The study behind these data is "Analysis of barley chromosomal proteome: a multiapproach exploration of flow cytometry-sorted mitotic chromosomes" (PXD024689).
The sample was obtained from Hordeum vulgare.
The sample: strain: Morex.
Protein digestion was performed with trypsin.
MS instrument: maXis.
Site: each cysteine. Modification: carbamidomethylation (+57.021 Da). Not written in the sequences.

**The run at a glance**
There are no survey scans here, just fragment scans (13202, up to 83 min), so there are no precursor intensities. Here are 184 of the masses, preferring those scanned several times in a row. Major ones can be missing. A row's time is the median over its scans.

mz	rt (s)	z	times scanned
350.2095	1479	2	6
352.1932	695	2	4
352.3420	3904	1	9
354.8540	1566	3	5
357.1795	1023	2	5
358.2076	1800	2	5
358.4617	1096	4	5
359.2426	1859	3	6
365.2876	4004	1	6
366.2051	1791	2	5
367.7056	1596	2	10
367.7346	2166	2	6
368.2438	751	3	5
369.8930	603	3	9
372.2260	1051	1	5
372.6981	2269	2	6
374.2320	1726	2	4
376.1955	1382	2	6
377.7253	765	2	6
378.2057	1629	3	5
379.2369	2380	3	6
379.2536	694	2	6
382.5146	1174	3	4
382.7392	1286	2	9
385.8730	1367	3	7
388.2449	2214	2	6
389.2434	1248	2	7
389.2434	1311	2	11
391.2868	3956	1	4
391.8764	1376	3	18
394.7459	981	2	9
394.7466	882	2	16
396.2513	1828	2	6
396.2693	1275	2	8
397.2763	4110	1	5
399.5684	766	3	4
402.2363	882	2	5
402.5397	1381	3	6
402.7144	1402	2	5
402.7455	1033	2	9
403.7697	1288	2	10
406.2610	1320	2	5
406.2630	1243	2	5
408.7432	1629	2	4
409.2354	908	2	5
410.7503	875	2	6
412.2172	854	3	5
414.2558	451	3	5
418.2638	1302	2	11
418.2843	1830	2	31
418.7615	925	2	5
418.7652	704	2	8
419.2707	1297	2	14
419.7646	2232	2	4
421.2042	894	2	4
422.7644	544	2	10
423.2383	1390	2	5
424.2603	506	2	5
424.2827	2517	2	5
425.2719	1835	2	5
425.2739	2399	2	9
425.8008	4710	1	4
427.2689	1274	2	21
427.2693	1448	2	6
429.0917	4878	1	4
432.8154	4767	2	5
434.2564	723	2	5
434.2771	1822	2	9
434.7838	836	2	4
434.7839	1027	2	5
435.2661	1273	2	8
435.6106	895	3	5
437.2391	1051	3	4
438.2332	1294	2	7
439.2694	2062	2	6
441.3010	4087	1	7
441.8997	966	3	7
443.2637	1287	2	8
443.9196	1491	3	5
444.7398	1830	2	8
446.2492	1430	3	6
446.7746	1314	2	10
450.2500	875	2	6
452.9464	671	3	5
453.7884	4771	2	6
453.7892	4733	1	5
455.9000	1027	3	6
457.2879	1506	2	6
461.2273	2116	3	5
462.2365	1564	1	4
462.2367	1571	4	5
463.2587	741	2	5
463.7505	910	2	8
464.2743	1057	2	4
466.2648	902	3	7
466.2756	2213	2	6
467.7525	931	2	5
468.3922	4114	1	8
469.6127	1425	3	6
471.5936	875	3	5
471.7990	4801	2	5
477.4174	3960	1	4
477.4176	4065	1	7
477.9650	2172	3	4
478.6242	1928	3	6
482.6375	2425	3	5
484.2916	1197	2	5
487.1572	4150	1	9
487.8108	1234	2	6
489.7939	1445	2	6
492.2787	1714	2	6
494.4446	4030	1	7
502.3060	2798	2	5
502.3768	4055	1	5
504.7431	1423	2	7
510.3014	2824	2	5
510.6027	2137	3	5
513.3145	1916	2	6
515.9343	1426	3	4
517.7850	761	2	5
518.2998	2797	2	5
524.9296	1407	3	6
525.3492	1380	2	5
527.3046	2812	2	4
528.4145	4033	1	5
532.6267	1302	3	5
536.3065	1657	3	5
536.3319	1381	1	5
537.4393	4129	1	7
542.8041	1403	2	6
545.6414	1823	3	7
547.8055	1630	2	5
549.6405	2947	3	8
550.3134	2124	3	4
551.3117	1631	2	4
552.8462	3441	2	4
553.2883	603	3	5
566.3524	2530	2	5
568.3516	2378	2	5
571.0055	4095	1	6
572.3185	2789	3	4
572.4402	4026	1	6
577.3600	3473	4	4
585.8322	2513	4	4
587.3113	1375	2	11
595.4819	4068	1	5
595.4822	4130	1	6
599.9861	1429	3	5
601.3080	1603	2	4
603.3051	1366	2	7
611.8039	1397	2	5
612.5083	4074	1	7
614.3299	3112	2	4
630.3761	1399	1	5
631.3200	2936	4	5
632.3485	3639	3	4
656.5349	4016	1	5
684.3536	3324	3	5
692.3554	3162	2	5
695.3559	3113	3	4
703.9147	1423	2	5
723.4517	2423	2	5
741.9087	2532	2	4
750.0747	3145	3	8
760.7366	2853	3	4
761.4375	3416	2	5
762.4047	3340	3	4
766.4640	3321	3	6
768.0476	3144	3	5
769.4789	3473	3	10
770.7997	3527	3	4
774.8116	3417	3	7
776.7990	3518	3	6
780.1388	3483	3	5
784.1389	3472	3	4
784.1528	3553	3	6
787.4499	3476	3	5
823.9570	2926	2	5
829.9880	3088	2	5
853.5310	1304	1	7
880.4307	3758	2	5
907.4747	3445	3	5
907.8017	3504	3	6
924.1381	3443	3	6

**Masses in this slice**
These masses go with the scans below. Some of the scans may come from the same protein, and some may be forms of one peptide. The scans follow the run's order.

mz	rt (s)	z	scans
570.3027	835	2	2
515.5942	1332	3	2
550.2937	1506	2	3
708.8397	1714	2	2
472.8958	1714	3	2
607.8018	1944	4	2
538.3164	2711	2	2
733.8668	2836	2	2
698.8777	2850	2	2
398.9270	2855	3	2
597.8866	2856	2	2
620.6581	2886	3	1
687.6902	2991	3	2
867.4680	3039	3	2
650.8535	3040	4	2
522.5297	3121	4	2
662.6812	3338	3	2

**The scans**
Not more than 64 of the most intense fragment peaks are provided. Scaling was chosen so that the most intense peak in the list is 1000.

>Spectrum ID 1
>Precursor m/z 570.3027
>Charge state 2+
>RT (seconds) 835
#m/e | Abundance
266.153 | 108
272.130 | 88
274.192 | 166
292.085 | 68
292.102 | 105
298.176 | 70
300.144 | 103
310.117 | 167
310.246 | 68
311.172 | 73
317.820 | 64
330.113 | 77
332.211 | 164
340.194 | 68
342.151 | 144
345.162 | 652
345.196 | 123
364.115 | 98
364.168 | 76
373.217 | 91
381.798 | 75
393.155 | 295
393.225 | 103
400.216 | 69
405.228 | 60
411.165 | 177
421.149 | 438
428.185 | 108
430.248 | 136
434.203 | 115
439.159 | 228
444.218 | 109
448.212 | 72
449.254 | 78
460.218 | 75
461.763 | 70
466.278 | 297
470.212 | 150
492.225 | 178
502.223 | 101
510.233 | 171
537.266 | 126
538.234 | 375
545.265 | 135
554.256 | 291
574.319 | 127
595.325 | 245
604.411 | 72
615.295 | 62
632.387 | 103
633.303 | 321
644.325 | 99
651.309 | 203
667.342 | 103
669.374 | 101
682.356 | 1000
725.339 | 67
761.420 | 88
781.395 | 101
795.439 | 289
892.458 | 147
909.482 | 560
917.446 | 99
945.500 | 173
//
Suggested sequence: VMNLSEYRK [secure, 99%]
Assignments: 466.278: y3 +YRK; 595.325: y4 +E; 682.356: y5 +S; 795.439: y6 +L; 909.482: y7 +N; 345.162: b3 +VMN; 449.254: y3-NH3; 892.458: y7-NH3

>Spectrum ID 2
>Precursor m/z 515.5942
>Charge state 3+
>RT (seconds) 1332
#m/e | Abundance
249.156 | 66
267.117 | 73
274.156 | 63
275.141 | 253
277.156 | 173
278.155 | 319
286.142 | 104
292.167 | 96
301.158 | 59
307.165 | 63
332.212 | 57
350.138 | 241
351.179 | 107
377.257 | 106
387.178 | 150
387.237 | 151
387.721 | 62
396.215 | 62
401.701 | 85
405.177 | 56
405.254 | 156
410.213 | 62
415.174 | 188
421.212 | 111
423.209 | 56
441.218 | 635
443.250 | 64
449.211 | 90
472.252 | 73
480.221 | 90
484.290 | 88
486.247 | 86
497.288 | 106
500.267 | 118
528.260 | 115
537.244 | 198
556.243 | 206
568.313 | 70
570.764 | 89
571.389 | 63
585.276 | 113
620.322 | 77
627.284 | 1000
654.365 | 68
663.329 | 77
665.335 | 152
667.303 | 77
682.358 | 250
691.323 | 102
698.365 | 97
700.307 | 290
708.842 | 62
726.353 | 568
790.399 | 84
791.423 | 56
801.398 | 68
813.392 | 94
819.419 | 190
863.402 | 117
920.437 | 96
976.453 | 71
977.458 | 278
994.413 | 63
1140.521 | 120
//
Suggested sequence: KYIYGGHVADYMK [secure, 99%]
Assignments: 278.155: y2 +MK; 441.218: y3 +Y; 556.243: y4 +D; 627.284: y5 +A; 726.353: y6 +V; 920.437: y8 +GH; 977.458: y9 +G; 1140.521: y10 +Y; 570.764: y10 2+; 708.842: y12 2+ +YI; 292.167: b2 +KY; 405.254: b3 +I; 568.313: b4 +Y; 682.358: b6 +GG; 819.419: b7 +H; 410.213: b7 2+; 423.209: y7-H2O 2+; 480.221: y9-H2O 2+; 274.156: b2-H2O; 275.141: b2-NH3; 387.237: b3-H2O; 665.335: b6-NH3; 401.701: b7-NH3 2+; 691.323: b12-NH3 2+; 377.257: a3; 654.365: a6; 791.423: a7; 277.156: internal-YI; 286.142: internal-VAD; 350.138: internal-ADY; 351.179: internal-GGHV; 415.174: internal-YGGH

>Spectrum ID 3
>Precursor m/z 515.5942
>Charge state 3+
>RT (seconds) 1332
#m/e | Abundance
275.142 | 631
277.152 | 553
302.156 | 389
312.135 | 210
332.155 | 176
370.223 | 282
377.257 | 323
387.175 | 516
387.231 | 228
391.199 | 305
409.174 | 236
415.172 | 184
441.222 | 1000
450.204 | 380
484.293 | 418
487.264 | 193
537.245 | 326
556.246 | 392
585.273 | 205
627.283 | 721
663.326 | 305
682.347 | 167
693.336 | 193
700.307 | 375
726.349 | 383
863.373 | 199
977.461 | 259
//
Same precursor as scan 2 and at about the same time. Recurring here: scan 2's b6, y3, y4, y5, y6 and y9.
Suggested sequence: KYIYGGHVADYMK [secure, 99%]
Assignments: 441.222: y3 +YMK; 556.246: y4 +D; 627.283: y5 +A; 726.349: y6 +V; 977.461: y9 +GGH; 682.347: b6; 700.307: y12-NH3 2+; 275.142: b2-NH3; 377.257: a3; 391.199: internal-IYGG; 415.172: internal-YGGH

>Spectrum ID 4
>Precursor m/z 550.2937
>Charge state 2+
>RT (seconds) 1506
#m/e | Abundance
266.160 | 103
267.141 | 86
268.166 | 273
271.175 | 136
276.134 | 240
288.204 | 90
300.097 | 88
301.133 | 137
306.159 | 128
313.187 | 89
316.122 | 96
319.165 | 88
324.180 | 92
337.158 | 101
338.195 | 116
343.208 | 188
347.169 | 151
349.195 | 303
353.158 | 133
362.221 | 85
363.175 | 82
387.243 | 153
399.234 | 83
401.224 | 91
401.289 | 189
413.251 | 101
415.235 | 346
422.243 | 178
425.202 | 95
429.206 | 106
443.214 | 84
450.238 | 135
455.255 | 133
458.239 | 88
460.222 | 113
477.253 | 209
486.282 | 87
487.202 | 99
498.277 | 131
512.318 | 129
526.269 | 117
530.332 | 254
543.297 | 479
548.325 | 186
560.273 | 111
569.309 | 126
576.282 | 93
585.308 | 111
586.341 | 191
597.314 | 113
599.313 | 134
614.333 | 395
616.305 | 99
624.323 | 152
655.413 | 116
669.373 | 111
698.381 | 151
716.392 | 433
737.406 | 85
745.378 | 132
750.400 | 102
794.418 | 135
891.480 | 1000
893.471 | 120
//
Suggested sequence: AHPGLFQAMK [secure, 99%]
Assignments: 349.195: y3 +AMK; 477.253: y4 +Q; 624.323: y5 +F; 737.406: y6 +L; 794.418: y7 +G; 891.480: y8 +P; 306.159: b3 +AHP; 363.175: b4 +G; 460.222: y4-NH3; 268.166: internal-PGL; 415.235: internal-PGLF; 543.297: internal-PGLFQ; 614.333: internal-PGLFQA

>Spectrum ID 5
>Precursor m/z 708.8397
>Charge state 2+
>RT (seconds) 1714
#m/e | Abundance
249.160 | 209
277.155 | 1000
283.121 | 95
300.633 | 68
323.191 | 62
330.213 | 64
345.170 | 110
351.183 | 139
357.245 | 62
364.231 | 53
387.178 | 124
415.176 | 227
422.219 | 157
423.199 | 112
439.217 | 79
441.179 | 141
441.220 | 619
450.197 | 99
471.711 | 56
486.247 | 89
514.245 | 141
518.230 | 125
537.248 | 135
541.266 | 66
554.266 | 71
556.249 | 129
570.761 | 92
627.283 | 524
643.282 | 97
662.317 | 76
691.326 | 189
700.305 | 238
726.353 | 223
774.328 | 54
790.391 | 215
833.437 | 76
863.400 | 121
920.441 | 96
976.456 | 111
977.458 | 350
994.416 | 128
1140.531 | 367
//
Against scan 2, the neutral mass is about 128.10 Da lighter. Shared peaks include scan 2's y3, y4, y5, y6, y8, y9, y10 and y10 2+. Moved by the same mass: scan 2's b3 to 277.155 (b2 here), b6 to 554.266 (b5 here), b7 to 691.326 (b6 here).
Suggested sequence: YIYGGHVADYMK [secure, 99%]
Assignments: 441.220: y3 +YMK; 556.249: y4 +D; 627.283: y5 +A; 726.353: y6 +V; 863.400: y7 +H; 920.441: y8 +G; 977.458: y9 +G; 1140.531: y10 +Y; 570.761: y10 2+; 277.155: b2 +YI; 554.266: b5 +YGG; 691.326: b6 +H; 790.391: b7 +V; 976.456: b9 +AD; 423.199: y7-H2O 2+; 422.219: b8-H2O 2+; 249.160: a2; 351.183: internal-GGHV; 415.176: internal-YGGH

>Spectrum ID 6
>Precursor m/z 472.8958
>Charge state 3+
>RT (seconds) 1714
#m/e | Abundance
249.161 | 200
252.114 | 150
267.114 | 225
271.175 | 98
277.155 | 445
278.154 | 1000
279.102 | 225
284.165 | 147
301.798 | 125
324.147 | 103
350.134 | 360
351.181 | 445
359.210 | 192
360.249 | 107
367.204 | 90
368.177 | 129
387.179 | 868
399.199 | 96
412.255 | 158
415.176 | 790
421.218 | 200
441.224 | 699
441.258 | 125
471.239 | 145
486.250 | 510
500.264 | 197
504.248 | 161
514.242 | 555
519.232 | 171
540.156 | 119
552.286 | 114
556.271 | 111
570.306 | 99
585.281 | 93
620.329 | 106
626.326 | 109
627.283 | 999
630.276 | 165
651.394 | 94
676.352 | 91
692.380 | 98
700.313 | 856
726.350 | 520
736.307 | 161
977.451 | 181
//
Same neutral mass as scan 5, at another charge and at about the same time. Recurring here: scan 5's b2, y5, y6 and y9.
Suggested sequence: YIYGGHVADYMK [secure, 99%]
Assignments: 278.154: y2 +MK; 627.283: y5 +ADY; 726.350: y6 +V; 977.451: y9 +GGH; 277.155: b2 +YI; 249.161: a2; 350.134: internal-ADY; 415.176: internal-YGGH

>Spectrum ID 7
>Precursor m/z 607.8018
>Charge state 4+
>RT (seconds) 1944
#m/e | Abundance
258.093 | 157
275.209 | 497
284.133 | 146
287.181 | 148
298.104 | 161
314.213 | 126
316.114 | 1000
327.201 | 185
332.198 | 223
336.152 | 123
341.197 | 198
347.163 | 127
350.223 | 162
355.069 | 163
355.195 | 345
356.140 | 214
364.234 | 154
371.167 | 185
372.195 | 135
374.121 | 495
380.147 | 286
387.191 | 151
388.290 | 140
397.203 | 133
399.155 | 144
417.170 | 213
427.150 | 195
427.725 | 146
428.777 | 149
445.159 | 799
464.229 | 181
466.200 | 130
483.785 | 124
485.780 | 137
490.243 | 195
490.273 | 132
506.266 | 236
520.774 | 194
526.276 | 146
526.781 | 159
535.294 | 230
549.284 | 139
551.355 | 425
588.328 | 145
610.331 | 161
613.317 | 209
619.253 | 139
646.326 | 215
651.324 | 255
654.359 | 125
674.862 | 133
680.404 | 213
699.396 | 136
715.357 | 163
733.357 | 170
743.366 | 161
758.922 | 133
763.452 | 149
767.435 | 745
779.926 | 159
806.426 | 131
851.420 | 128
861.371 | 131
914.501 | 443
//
Suggested sequence: SLADEEPEKYQSHFSEYIKK [secure, 99%]
Assignments: 275.209: y2 +KK; 388.290: y3 +I; 551.355: y4 +Y; 680.404: y5 +E; 767.435: y6 +S; 914.501: y7 +F; 526.276: y8 2+ +H; 715.357: y11 2+ +YQS; 743.366: y18 3+; 387.191: b4; 298.104: internal-ADE-H2O; 316.114: internal-ADE; 374.121: internal-DEE; 380.147: internal-SEY; 445.159: internal-ADEE; 646.326: internal-PEKYQ; 733.357: internal-PEKYQS; 526.781: y8 2+ 13C

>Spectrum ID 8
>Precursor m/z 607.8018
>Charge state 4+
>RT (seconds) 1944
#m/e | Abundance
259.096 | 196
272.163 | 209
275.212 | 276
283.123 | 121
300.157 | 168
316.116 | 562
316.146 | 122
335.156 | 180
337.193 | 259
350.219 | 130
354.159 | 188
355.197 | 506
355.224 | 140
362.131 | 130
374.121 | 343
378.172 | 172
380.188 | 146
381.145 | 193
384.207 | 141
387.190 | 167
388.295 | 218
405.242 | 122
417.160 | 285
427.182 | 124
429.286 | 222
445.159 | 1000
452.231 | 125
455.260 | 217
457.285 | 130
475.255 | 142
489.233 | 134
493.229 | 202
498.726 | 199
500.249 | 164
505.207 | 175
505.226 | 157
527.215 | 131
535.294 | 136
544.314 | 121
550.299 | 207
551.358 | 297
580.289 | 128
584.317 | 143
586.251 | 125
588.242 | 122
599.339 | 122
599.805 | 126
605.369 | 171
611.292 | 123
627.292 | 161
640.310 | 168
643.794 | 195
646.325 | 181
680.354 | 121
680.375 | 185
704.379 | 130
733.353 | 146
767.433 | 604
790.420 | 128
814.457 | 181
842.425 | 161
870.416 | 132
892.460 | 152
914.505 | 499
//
Same precursor as scan 7 and at about the same time. The peaks in common include scan 7's b4, y2, y3, y4, y6 and y7.
Suggested sequence: SLADEEPEKYQSHFSEYIKK [probable, 90%]
Assignments: 275.212: y2 +KK; 388.295: y3 +I; 551.358: y4 +Y; 767.433: y6 +SE; 914.505: y7 +F; 892.460: y14 2+; 272.163: b3 +SLA; 387.190: b4 +D

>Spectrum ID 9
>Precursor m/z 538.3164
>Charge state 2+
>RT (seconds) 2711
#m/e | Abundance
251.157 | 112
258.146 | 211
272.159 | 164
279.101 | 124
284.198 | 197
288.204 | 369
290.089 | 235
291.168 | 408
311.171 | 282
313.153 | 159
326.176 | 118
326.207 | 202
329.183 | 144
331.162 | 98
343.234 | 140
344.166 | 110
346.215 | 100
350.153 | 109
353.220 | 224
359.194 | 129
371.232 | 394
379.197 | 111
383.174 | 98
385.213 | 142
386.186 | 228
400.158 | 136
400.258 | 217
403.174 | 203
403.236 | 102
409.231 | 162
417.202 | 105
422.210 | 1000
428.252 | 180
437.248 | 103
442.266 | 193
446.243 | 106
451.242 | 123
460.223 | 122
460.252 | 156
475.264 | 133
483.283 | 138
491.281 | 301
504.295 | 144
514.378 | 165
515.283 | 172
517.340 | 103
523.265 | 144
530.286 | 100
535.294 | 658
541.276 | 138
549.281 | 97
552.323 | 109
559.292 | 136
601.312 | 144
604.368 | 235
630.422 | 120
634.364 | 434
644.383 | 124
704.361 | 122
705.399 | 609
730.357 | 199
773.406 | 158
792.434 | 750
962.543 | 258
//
Suggested sequence: LGLSAVIMGSK [secure, 99%]
Assignments: 291.168: y3 +GSK; 422.210: y4 +M; 535.294: y5 +I; 634.364: y6 +V; 705.399: y7 +A; 792.434: y8 +S; 962.543: y10 +GL; 284.198: b3 +LGL; 371.232: b4 +S; 442.266: b5 +A; 353.220: b4-H2O; 343.234: a4; 258.146: internal-GLS; 329.183: internal-GLSA

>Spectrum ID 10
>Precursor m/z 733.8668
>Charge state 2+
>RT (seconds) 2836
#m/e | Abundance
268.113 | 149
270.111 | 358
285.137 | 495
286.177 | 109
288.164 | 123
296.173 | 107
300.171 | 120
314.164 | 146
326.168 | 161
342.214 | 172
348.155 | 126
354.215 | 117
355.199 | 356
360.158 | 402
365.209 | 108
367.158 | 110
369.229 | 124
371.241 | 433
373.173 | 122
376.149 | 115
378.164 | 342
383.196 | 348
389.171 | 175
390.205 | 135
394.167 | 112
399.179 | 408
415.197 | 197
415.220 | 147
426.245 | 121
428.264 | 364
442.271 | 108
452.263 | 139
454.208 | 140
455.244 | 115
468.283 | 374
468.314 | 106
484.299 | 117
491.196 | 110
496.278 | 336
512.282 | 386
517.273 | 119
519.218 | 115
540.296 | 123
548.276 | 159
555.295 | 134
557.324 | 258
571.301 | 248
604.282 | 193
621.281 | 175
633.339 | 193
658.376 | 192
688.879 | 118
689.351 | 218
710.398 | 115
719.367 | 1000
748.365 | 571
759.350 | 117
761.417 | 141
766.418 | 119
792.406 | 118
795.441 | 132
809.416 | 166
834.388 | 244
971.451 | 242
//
Suggested sequence: GPDILHDPWFNR [probable, 90%]
Assignments: 719.367: y5; 834.388: y6 +D; 971.451: y7 +H; 270.111: b3 +GPD; 383.196: b4 +I; 496.278: b5 +L; 633.339: b6 +H; 748.365: b7 +D; 355.199: a4; 468.283: a5

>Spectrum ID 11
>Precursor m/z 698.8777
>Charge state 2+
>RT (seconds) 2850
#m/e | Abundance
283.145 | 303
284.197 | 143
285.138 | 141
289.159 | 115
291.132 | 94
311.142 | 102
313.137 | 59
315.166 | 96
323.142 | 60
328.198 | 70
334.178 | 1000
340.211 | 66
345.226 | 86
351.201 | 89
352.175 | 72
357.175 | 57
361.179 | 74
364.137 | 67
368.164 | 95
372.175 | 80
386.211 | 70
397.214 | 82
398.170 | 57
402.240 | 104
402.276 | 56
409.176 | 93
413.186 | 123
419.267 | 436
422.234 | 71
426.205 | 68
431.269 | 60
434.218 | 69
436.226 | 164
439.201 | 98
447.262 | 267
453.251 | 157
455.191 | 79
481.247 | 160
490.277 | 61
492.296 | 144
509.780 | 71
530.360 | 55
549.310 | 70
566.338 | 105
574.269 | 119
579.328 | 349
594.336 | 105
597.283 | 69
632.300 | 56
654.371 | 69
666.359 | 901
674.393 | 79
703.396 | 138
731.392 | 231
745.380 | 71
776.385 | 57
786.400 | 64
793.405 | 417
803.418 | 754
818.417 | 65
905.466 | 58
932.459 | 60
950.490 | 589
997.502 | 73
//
Suggested sequence: YGLIFHSSFIGR [secure, 99%]
Assignments: 345.226: y3 +IGR; 492.296: y4 +F; 579.328: y5 +S; 666.359: y6 +S; 803.418: y7 +H; 950.490: y8 +F; 334.178: b3 +YGL; 447.262: b4 +I; 594.336: b5 +F; 731.392: b6 +H; 818.417: b7 +S; 328.198: y3-NH3; 786.400: y7-NH3; 419.267: a4; 566.338: a5; 703.396: a6; 284.197: internal-GLI; 285.138: internal-FH; 431.269: internal-GLIF

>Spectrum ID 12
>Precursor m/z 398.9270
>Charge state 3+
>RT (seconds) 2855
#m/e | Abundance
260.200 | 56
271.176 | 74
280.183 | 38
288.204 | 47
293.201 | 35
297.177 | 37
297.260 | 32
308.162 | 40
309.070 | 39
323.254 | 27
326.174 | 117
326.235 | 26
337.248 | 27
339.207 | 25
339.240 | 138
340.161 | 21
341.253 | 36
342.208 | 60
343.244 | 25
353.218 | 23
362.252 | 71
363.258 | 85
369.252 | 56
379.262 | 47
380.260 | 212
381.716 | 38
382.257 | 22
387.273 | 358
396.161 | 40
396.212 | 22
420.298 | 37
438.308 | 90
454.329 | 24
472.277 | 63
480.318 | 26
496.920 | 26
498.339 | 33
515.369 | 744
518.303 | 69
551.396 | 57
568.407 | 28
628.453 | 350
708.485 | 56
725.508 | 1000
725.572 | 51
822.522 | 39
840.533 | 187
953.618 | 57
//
Suggested sequence: AGIIDPLKVIR [secure, 99%]
Assignments: 288.204: y2 +IR; 387.273: y3 +V; 515.369: y4 +K; 628.453: y5 +L; 725.508: y6 +P; 363.258: y6 2+; 840.533: y7 +D; 953.618: y8 +I; 271.176: y2-NH3; 498.339: y4-NH3; 708.485: y6-NH3; 822.522: y7-H2O; 326.174: internal-IDP; 339.240: internal-PLK; 438.308: internal-PLKV; 551.396: internal-PLKVI

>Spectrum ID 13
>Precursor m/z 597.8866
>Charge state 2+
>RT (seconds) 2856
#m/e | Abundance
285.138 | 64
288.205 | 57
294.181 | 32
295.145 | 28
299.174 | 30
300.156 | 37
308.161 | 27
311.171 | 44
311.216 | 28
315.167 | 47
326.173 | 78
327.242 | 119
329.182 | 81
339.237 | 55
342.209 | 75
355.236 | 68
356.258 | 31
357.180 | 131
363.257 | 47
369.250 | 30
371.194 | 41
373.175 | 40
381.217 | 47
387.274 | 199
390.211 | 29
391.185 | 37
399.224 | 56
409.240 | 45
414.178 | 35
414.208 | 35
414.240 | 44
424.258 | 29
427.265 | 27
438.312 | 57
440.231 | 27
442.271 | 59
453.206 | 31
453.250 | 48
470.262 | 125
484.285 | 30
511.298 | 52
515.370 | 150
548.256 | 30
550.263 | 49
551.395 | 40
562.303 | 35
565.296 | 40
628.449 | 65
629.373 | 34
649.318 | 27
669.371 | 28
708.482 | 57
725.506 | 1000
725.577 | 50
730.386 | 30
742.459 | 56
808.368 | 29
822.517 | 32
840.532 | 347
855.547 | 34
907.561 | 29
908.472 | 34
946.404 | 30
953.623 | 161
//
Same neutral mass as scan 12, at another charge and at about the same time. The peaks in common include scan 12's y2, y3, y4, y5, y6, y6 2+, y7 and y8.
Suggested sequence: AGIIDPLKVIR [secure, 99%]
Assignments: 288.205: y2 +IR; 387.274: y3 +V; 515.370: y4 +K; 628.449: y5 +L; 725.506: y6 +P; 363.257: y6 2+; 840.532: y7 +D; 953.623: y8 +I; 355.236: b4; 470.262: b5 +D; 907.561: b9; 708.482: y6-NH3; 822.517: y7-H2O; 327.242: a4; 442.271: a5; 326.173: internal-IDP; 399.224: internal-GIID; 438.312: internal-PLKV; 551.395: internal-PLKVI

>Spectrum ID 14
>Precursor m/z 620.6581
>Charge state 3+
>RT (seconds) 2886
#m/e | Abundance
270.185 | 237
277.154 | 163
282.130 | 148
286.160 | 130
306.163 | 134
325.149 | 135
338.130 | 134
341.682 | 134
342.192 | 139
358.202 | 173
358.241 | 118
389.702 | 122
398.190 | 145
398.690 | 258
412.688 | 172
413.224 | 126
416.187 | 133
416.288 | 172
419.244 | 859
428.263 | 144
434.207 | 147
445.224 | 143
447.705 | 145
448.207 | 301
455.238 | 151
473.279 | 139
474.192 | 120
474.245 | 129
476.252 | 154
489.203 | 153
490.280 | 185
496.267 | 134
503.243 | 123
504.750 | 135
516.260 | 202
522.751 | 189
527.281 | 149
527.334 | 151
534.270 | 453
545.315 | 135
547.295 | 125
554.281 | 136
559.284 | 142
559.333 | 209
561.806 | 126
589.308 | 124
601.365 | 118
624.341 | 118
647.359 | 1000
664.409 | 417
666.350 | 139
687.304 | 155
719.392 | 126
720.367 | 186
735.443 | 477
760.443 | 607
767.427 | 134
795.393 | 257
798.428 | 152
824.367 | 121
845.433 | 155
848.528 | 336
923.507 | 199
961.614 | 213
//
Suggested sequence: GIVGSDDRHYILDLMR [secure, 99%]
Assignments: 306.163: y2 +MR; 419.244: y3 +L; 534.270: y4 +D; 647.359: y5 +L; 760.443: y6 +I; 923.507: y7 +Y; 666.350: y10 2+ +DRH; 845.433: y14 2+; 270.185: b3 +GIV; 516.260: y4-H2O

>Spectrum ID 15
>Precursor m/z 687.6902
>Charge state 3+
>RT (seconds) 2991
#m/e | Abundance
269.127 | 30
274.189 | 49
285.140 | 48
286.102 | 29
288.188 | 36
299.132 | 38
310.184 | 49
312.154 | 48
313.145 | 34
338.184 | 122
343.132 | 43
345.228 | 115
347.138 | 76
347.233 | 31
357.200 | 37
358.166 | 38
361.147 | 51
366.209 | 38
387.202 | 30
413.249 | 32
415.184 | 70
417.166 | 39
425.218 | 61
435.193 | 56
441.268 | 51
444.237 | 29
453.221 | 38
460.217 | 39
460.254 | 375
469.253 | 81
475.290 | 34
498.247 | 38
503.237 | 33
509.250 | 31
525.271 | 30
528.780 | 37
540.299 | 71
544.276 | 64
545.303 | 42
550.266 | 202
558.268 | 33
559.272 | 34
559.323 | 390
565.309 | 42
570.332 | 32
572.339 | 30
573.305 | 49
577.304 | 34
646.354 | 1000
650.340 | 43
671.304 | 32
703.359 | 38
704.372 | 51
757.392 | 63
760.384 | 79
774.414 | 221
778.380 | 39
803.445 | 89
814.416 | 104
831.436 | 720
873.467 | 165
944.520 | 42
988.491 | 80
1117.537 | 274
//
Suggested sequence: ALFHAYGIDEIGQSVDAVR [secure, 99%]
Assignments: 274.189: y2 +VR; 345.228: y3 +A; 460.254: y4 +D; 559.323: y5 +V; 646.354: y6 +S; 774.414: y7 +Q; 831.436: y8 +G; 944.520: y9 +I; 469.253: b4; 540.299: b5 +A; 703.359: b6 +Y; 760.384: b7 +G; 873.467: b8 +I; 988.491: b9 +D; 1117.537: b10 +E; 559.272: b10 2+; 757.392: y7-NH3; 814.416: y8-NH3; 550.266: b10-H2O 2+; 415.184: internal-GIDE

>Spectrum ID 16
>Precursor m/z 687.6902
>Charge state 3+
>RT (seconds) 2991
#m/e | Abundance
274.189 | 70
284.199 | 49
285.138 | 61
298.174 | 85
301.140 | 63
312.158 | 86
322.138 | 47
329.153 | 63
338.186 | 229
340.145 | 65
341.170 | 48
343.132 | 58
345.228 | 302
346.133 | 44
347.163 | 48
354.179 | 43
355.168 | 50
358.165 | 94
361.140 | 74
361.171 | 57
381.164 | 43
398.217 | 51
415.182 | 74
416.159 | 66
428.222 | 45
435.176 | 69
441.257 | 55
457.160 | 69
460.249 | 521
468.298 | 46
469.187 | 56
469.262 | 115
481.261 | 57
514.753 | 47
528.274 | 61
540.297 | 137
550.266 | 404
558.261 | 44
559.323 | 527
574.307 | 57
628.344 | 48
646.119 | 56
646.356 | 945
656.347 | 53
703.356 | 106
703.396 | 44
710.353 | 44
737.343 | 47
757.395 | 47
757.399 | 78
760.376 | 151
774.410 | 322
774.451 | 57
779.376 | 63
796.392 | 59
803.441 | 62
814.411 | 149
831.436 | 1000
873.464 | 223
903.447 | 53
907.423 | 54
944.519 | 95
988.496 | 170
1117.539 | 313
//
The same precursor as scan 15 and at about the same time. The peaks in common include scan 15's y2, y3, y4, y5, y6, y7, y8 and y9.
Suggested sequence: ALFHAYGIDEIGQSVDAVR [secure, 99%]
Assignments: 274.189: y2 +VR; 345.228: y3 +A; 460.249: y4 +D; 559.323: y5 +V; 646.356: y6 +S; 774.410: y7 +Q; 831.436: y8 +G; 944.519: y9 +I; 469.262: b4; 540.297: b5 +A; 703.356: b6 +Y; 760.376: b7 +G; 873.464: b8 +I; 988.496: b9 +D; 1117.539: b10 +E; 628.344: y6-H2O; 757.395: y7-NH3; 814.411: y8-NH3; 528.274: y10-H2O 2+; 550.266: b10-H2O 2+; 285.138: internal-FH; 358.165: internal-IDE; 415.182: internal-GIDE

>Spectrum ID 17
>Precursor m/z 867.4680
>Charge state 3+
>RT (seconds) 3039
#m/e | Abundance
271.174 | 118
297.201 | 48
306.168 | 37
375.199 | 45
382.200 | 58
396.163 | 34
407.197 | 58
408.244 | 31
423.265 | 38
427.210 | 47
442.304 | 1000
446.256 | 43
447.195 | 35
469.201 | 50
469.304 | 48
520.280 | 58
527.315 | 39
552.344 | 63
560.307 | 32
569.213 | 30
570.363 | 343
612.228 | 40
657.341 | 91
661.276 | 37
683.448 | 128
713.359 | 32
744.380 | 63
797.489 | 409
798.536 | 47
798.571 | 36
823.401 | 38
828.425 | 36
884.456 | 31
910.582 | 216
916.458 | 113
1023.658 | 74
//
Suggested sequence: KYDLHSTAPFQSSDILNLQPVVK [secure, 99%]
Assignments: 442.304: y4; 570.363: y5 +Q; 683.448: y6 +L; 797.489: y7 +N; 910.582: y8 +L; 1023.658: y9 +I; 407.197: b3 +KYD; 520.280: b4 +L; 657.341: b5 +H; 744.380: b6 +S; 916.458: b8 +TA

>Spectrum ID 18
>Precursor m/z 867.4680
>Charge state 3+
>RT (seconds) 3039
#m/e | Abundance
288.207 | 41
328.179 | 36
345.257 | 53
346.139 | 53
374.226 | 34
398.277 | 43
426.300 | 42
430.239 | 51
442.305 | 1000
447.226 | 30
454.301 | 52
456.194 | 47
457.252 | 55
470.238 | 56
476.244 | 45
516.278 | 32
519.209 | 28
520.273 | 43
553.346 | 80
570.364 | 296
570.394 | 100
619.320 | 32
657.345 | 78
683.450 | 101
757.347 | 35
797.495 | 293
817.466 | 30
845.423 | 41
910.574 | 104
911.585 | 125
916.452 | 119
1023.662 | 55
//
Same precursor as scan 17 and at about the same time. Shared peaks include that scan's b5, b8, y4, y5, y6, y7, y8 and y9.
Suggested sequence: KYDLHSTAPFQSSDILNLQPVVK [probable, 90%]
Assignments: 345.257: y3 +VVK; 442.305: y4 +P; 570.364: y5 +Q; 683.450: y6 +L; 797.495: y7 +N; 910.574: y8 +L; 1023.662: y9 +I; 520.273: b4; 657.345: b5 +H; 845.423: b7 +ST; 916.452: b8 +A; 553.346: y5-NH3

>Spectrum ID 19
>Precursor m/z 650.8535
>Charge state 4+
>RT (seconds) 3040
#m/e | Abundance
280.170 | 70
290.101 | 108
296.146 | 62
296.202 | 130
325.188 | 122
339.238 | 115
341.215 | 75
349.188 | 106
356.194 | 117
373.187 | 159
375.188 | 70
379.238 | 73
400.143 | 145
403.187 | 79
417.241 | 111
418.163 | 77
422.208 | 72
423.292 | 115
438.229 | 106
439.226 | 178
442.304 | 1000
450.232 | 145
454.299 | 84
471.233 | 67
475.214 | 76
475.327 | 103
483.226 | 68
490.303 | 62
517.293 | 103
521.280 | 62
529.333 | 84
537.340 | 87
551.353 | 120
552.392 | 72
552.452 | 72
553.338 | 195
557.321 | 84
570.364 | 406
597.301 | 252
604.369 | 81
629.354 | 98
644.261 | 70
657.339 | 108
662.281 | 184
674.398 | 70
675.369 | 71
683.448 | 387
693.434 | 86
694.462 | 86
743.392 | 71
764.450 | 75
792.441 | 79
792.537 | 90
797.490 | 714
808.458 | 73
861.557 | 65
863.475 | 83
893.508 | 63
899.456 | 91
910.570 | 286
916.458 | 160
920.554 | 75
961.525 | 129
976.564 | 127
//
Same neutral mass as scan 17, in a different charge state and at about the same time. Recurring here: scan 17's b5, b8, y4, y5, y6, y7 and y8.
Suggested sequence: KYDLHSTAPFQSSDILNLQPVVK [probable, 90%]
Assignments: 442.304: y4; 570.364: y5 +Q; 683.448: y6 +L; 797.490: y7 +N; 910.570: y8 +L; 657.339: b5; 916.458: b8 +STA; 553.338: y5-NH3; 290.101: internal-SSD; 325.188: internal-QPV; 356.194: internal-NLQ; 373.187: internal-PFQ; 403.187: internal-SSDI; 662.281: internal-PFQSSD

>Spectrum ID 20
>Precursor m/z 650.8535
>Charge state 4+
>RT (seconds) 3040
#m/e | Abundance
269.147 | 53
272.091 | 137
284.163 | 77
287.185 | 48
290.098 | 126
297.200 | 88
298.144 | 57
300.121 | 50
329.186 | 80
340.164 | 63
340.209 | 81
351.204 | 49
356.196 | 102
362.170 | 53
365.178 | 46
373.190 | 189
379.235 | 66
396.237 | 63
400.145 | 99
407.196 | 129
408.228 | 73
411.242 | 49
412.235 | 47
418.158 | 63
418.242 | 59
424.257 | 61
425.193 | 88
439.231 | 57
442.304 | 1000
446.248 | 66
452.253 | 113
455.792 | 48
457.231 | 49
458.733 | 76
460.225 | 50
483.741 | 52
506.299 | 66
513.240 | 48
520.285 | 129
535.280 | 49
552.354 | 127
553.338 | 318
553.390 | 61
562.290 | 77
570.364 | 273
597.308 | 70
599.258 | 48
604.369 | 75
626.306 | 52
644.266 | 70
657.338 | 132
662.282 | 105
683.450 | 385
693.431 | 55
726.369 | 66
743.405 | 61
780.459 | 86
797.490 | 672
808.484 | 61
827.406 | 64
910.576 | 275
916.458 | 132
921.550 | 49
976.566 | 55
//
Same precursor as scan 19 and at about the same time. The peaks in common include scan 19's b5, b8, y4, y5, y6, y7 and y8.
Suggested sequence: KYDLHSTAPFQSSDILNLQPVVK [probable, 90%]
Assignments: 442.304: y4; 570.364: y5 +Q; 683.450: y6 +L; 797.490: y7 +N; 910.576: y8 +L; 455.792: y8 2+; 407.196: b3 +KYD; 520.285: b4 +L; 657.338: b5 +H; 916.458: b8 +STA; 458.733: b8 2+; 553.338: y5-NH3; 780.459: y7-NH3; 726.369: b6-H2O; 827.406: b7-H2O; 272.091: internal-SSD-H2O; 290.098: internal-SSD; 356.196: internal-NLQ; 373.190: internal-PFQ; 418.158: internal-QSSD; 424.257: internal-QPVV; 439.231: internal-LHST; 460.225: internal-PFQS; 662.282: internal-PFQSSD

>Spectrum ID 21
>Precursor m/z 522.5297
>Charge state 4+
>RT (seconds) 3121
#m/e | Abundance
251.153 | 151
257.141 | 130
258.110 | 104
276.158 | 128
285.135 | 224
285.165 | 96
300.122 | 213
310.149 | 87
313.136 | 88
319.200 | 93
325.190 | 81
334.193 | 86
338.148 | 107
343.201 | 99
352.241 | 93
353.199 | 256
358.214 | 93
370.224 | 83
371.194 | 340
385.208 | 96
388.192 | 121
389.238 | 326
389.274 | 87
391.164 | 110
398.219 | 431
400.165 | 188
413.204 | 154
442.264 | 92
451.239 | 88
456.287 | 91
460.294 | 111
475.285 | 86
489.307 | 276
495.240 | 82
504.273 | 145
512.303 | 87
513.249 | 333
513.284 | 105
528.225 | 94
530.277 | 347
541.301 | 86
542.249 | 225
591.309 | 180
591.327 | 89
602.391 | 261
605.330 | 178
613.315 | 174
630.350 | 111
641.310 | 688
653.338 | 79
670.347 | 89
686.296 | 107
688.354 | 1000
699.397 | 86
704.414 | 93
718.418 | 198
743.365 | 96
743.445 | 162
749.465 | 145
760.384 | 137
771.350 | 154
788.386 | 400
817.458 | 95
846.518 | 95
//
Suggested sequence: LHFDQFIEQLKPSDLEK [secure, 99%]
Assignments: 276.158: y2 +EK; 389.238: y3 +L; 504.273: y4 +D; 591.309: y5 +S; 688.354: y6 +P; 353.199: y9 3+ +QLK; 251.153: b2 +LH; 398.219: b3 +F; 513.249: b4 +D; 641.310: b5 +Q; 788.386: b6 +F; 451.239: b7 2+ +I; 670.347: y6-H2O; 495.240: b4-H2O; 771.350: b6-NH3; 370.224: a3; 613.315: a5; 760.384: a6; 257.141: internal-HF-CO; 258.110: internal-EQ; 285.135: internal-HF; 300.122: internal-PSD; 371.194: internal-IEQ; 391.164: internal-FDQ; 400.165: internal-HFD; 413.204: internal-PSDL; 528.225: internal-HFDQ; 542.249: internal-PSDLE

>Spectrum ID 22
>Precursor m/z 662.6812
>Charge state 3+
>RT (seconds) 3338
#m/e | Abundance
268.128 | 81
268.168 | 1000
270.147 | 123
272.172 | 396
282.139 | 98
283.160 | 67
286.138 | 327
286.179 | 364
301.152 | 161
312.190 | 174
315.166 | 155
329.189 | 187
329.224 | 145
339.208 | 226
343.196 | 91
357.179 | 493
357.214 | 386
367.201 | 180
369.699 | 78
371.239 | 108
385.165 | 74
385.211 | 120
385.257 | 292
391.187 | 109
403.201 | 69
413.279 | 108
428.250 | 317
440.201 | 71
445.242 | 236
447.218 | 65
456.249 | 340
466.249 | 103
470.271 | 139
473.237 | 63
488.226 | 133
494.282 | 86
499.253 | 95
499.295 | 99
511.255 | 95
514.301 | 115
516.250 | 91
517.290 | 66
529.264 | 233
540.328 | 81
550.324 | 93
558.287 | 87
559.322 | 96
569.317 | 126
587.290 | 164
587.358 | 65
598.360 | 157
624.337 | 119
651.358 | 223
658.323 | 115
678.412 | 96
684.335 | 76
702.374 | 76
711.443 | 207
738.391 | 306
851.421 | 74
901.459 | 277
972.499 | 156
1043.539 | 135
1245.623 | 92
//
Suggested sequence: ATIAGDIVMAAAYSHELPR [secure, 99%]
Assignments: 272.172: y2 +PR; 385.257: y3 +L; 514.301: y4 +E; 651.358: y5 +H; 738.391: y6 +S; 369.699: y6 2+; 901.459: y7 +Y; 972.499: y8 +A; 1043.539: y9 +A; 1245.623: y11 +MA; 286.179: b3 +ATI; 357.214: b4 +A; 529.264: b6 +GD; 268.168: b3-H2O; 339.208: b4-H2O; 511.255: b6-H2O; 624.337: b7-H2O; 343.196: internal-TIAG; 357.179: internal-IAGD; 385.211: internal-GDIV

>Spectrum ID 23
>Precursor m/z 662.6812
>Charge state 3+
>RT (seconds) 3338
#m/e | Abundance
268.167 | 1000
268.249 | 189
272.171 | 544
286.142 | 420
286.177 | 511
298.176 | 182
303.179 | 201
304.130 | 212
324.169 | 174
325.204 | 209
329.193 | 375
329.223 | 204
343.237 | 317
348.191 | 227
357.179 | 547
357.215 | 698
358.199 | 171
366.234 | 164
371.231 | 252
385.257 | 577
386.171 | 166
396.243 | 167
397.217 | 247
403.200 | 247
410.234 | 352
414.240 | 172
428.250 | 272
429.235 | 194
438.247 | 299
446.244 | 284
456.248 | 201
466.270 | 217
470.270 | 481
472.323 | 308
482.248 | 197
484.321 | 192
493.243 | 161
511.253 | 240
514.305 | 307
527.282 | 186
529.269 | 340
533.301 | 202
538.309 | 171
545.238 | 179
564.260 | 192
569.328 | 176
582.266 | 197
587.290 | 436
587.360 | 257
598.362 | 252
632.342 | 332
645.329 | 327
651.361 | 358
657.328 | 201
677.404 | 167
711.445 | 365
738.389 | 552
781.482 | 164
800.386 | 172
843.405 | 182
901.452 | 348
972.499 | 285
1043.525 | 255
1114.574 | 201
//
Same precursor as scan 22 and at about the same time. Shared peaks include scan 22's y2, y3, y4, y5, y6, y7, y8 and y9.
Suggested sequence: ATIAGDIVMAAAYSHELPR [secure, 99%]
Assignments: 272.171: y2 +PR; 385.257: y3 +L; 514.305: y4 +E; 651.361: y5 +H; 738.389: y6 +S; 901.452: y7 +Y; 972.499: y8 +A; 1043.525: y9 +A; 1114.574: y10 +A; 286.177: b3 +ATI; 357.215: b4 +A; 414.240: b5 +G; 529.269: b6 +D; 268.167: b3-H2O; 511.253: b6-H2O; 286.142: internal-GDI; 357.179: internal-IAGD

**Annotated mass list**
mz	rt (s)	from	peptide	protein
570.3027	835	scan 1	VMNLSEYRK	Nucleolar protein 56 (F2DYC8)
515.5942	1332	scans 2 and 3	KYIYGGHVADYMK	Predicted protein (F2D1P1)
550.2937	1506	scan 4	AHPGLFQAMK	Clu domain-containing protein (A0A8I6Y4N0)
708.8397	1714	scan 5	YIYGGHVADYMK	Predicted protein (F2D1P1)
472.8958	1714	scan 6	YIYGGHVADYMK	Predicted protein (F2D1P1)
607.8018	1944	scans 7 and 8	SLADEEPEKYQSHFSEYIKK	Predicted protein (F2D1P1)
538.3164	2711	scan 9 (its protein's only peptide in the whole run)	LGLSAVIMGSK	a variant or close relative of UspA domain-containing protein (A0A8I7B3K6) (rests on one peptide)
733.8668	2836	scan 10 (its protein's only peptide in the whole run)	GPDILHDPWFNR	Malic enzyme (F2DAP7) (rests on one peptide)
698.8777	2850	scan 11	YGLIFHSSFIGR	Nucleolar protein 56 (F2DYC8)
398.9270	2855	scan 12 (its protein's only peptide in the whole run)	AGIIDPLKVIR	Chaperonin CPN60-2, mitochondrial (A0A8I6X546) (rests on one peptide)
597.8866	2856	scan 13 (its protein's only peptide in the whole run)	AGIIDPLKVIR	Chaperonin CPN60-2, mitochondrial (A0A8I6X546) (rests on one peptide)
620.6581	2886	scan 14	GIVGSDDRHYILDLMR	Clu domain-containing protein (A0A8I6Y4N0)
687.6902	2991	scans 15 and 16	ALFHAYGIDEIGQSVDAVR	Nucleolar protein 56 (F2DYC8)
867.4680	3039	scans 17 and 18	KYDLHSTAPFQSSDILNLQPVVK	Clu domain-containing protein (A0A8I6Y4N0)
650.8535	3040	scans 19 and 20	KYDLHSTAPFQSSDILNLQPVVK	Clu domain-containing protein (A0A8I6Y4N0)
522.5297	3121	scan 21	LHFDQFIEQLKPSDLEK	Nucleolar protein 56 (F2DYC8)
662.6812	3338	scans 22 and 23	ATIAGDIVMAAAYSHELPR	Predicted protein (F2D1P1)

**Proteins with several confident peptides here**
- Scans 1, 11, 15, 16 and 21: 4 peptides of Nucleolar protein 56 (LOC123449455, F2DYC8). These scans cover residues 14-32, 130-146, 274-282 and 351-362 of its 547 residues.
- Scans 2, 3, 5, 6, 7, 8, 22 and 23: 4 peptides of Predicted protein (F2D1P1). These scans cover residues 67-85 and 196-228 of its 301 residues.
- Scans 4, 14, 17, 18, 19 and 20: 3 peptides of Clu domain-containing protein (LOC123402407, A0A8I6Y4N0). These scans cover residues 639-654, 961-983 and 1240-1249 of its 1378 residues.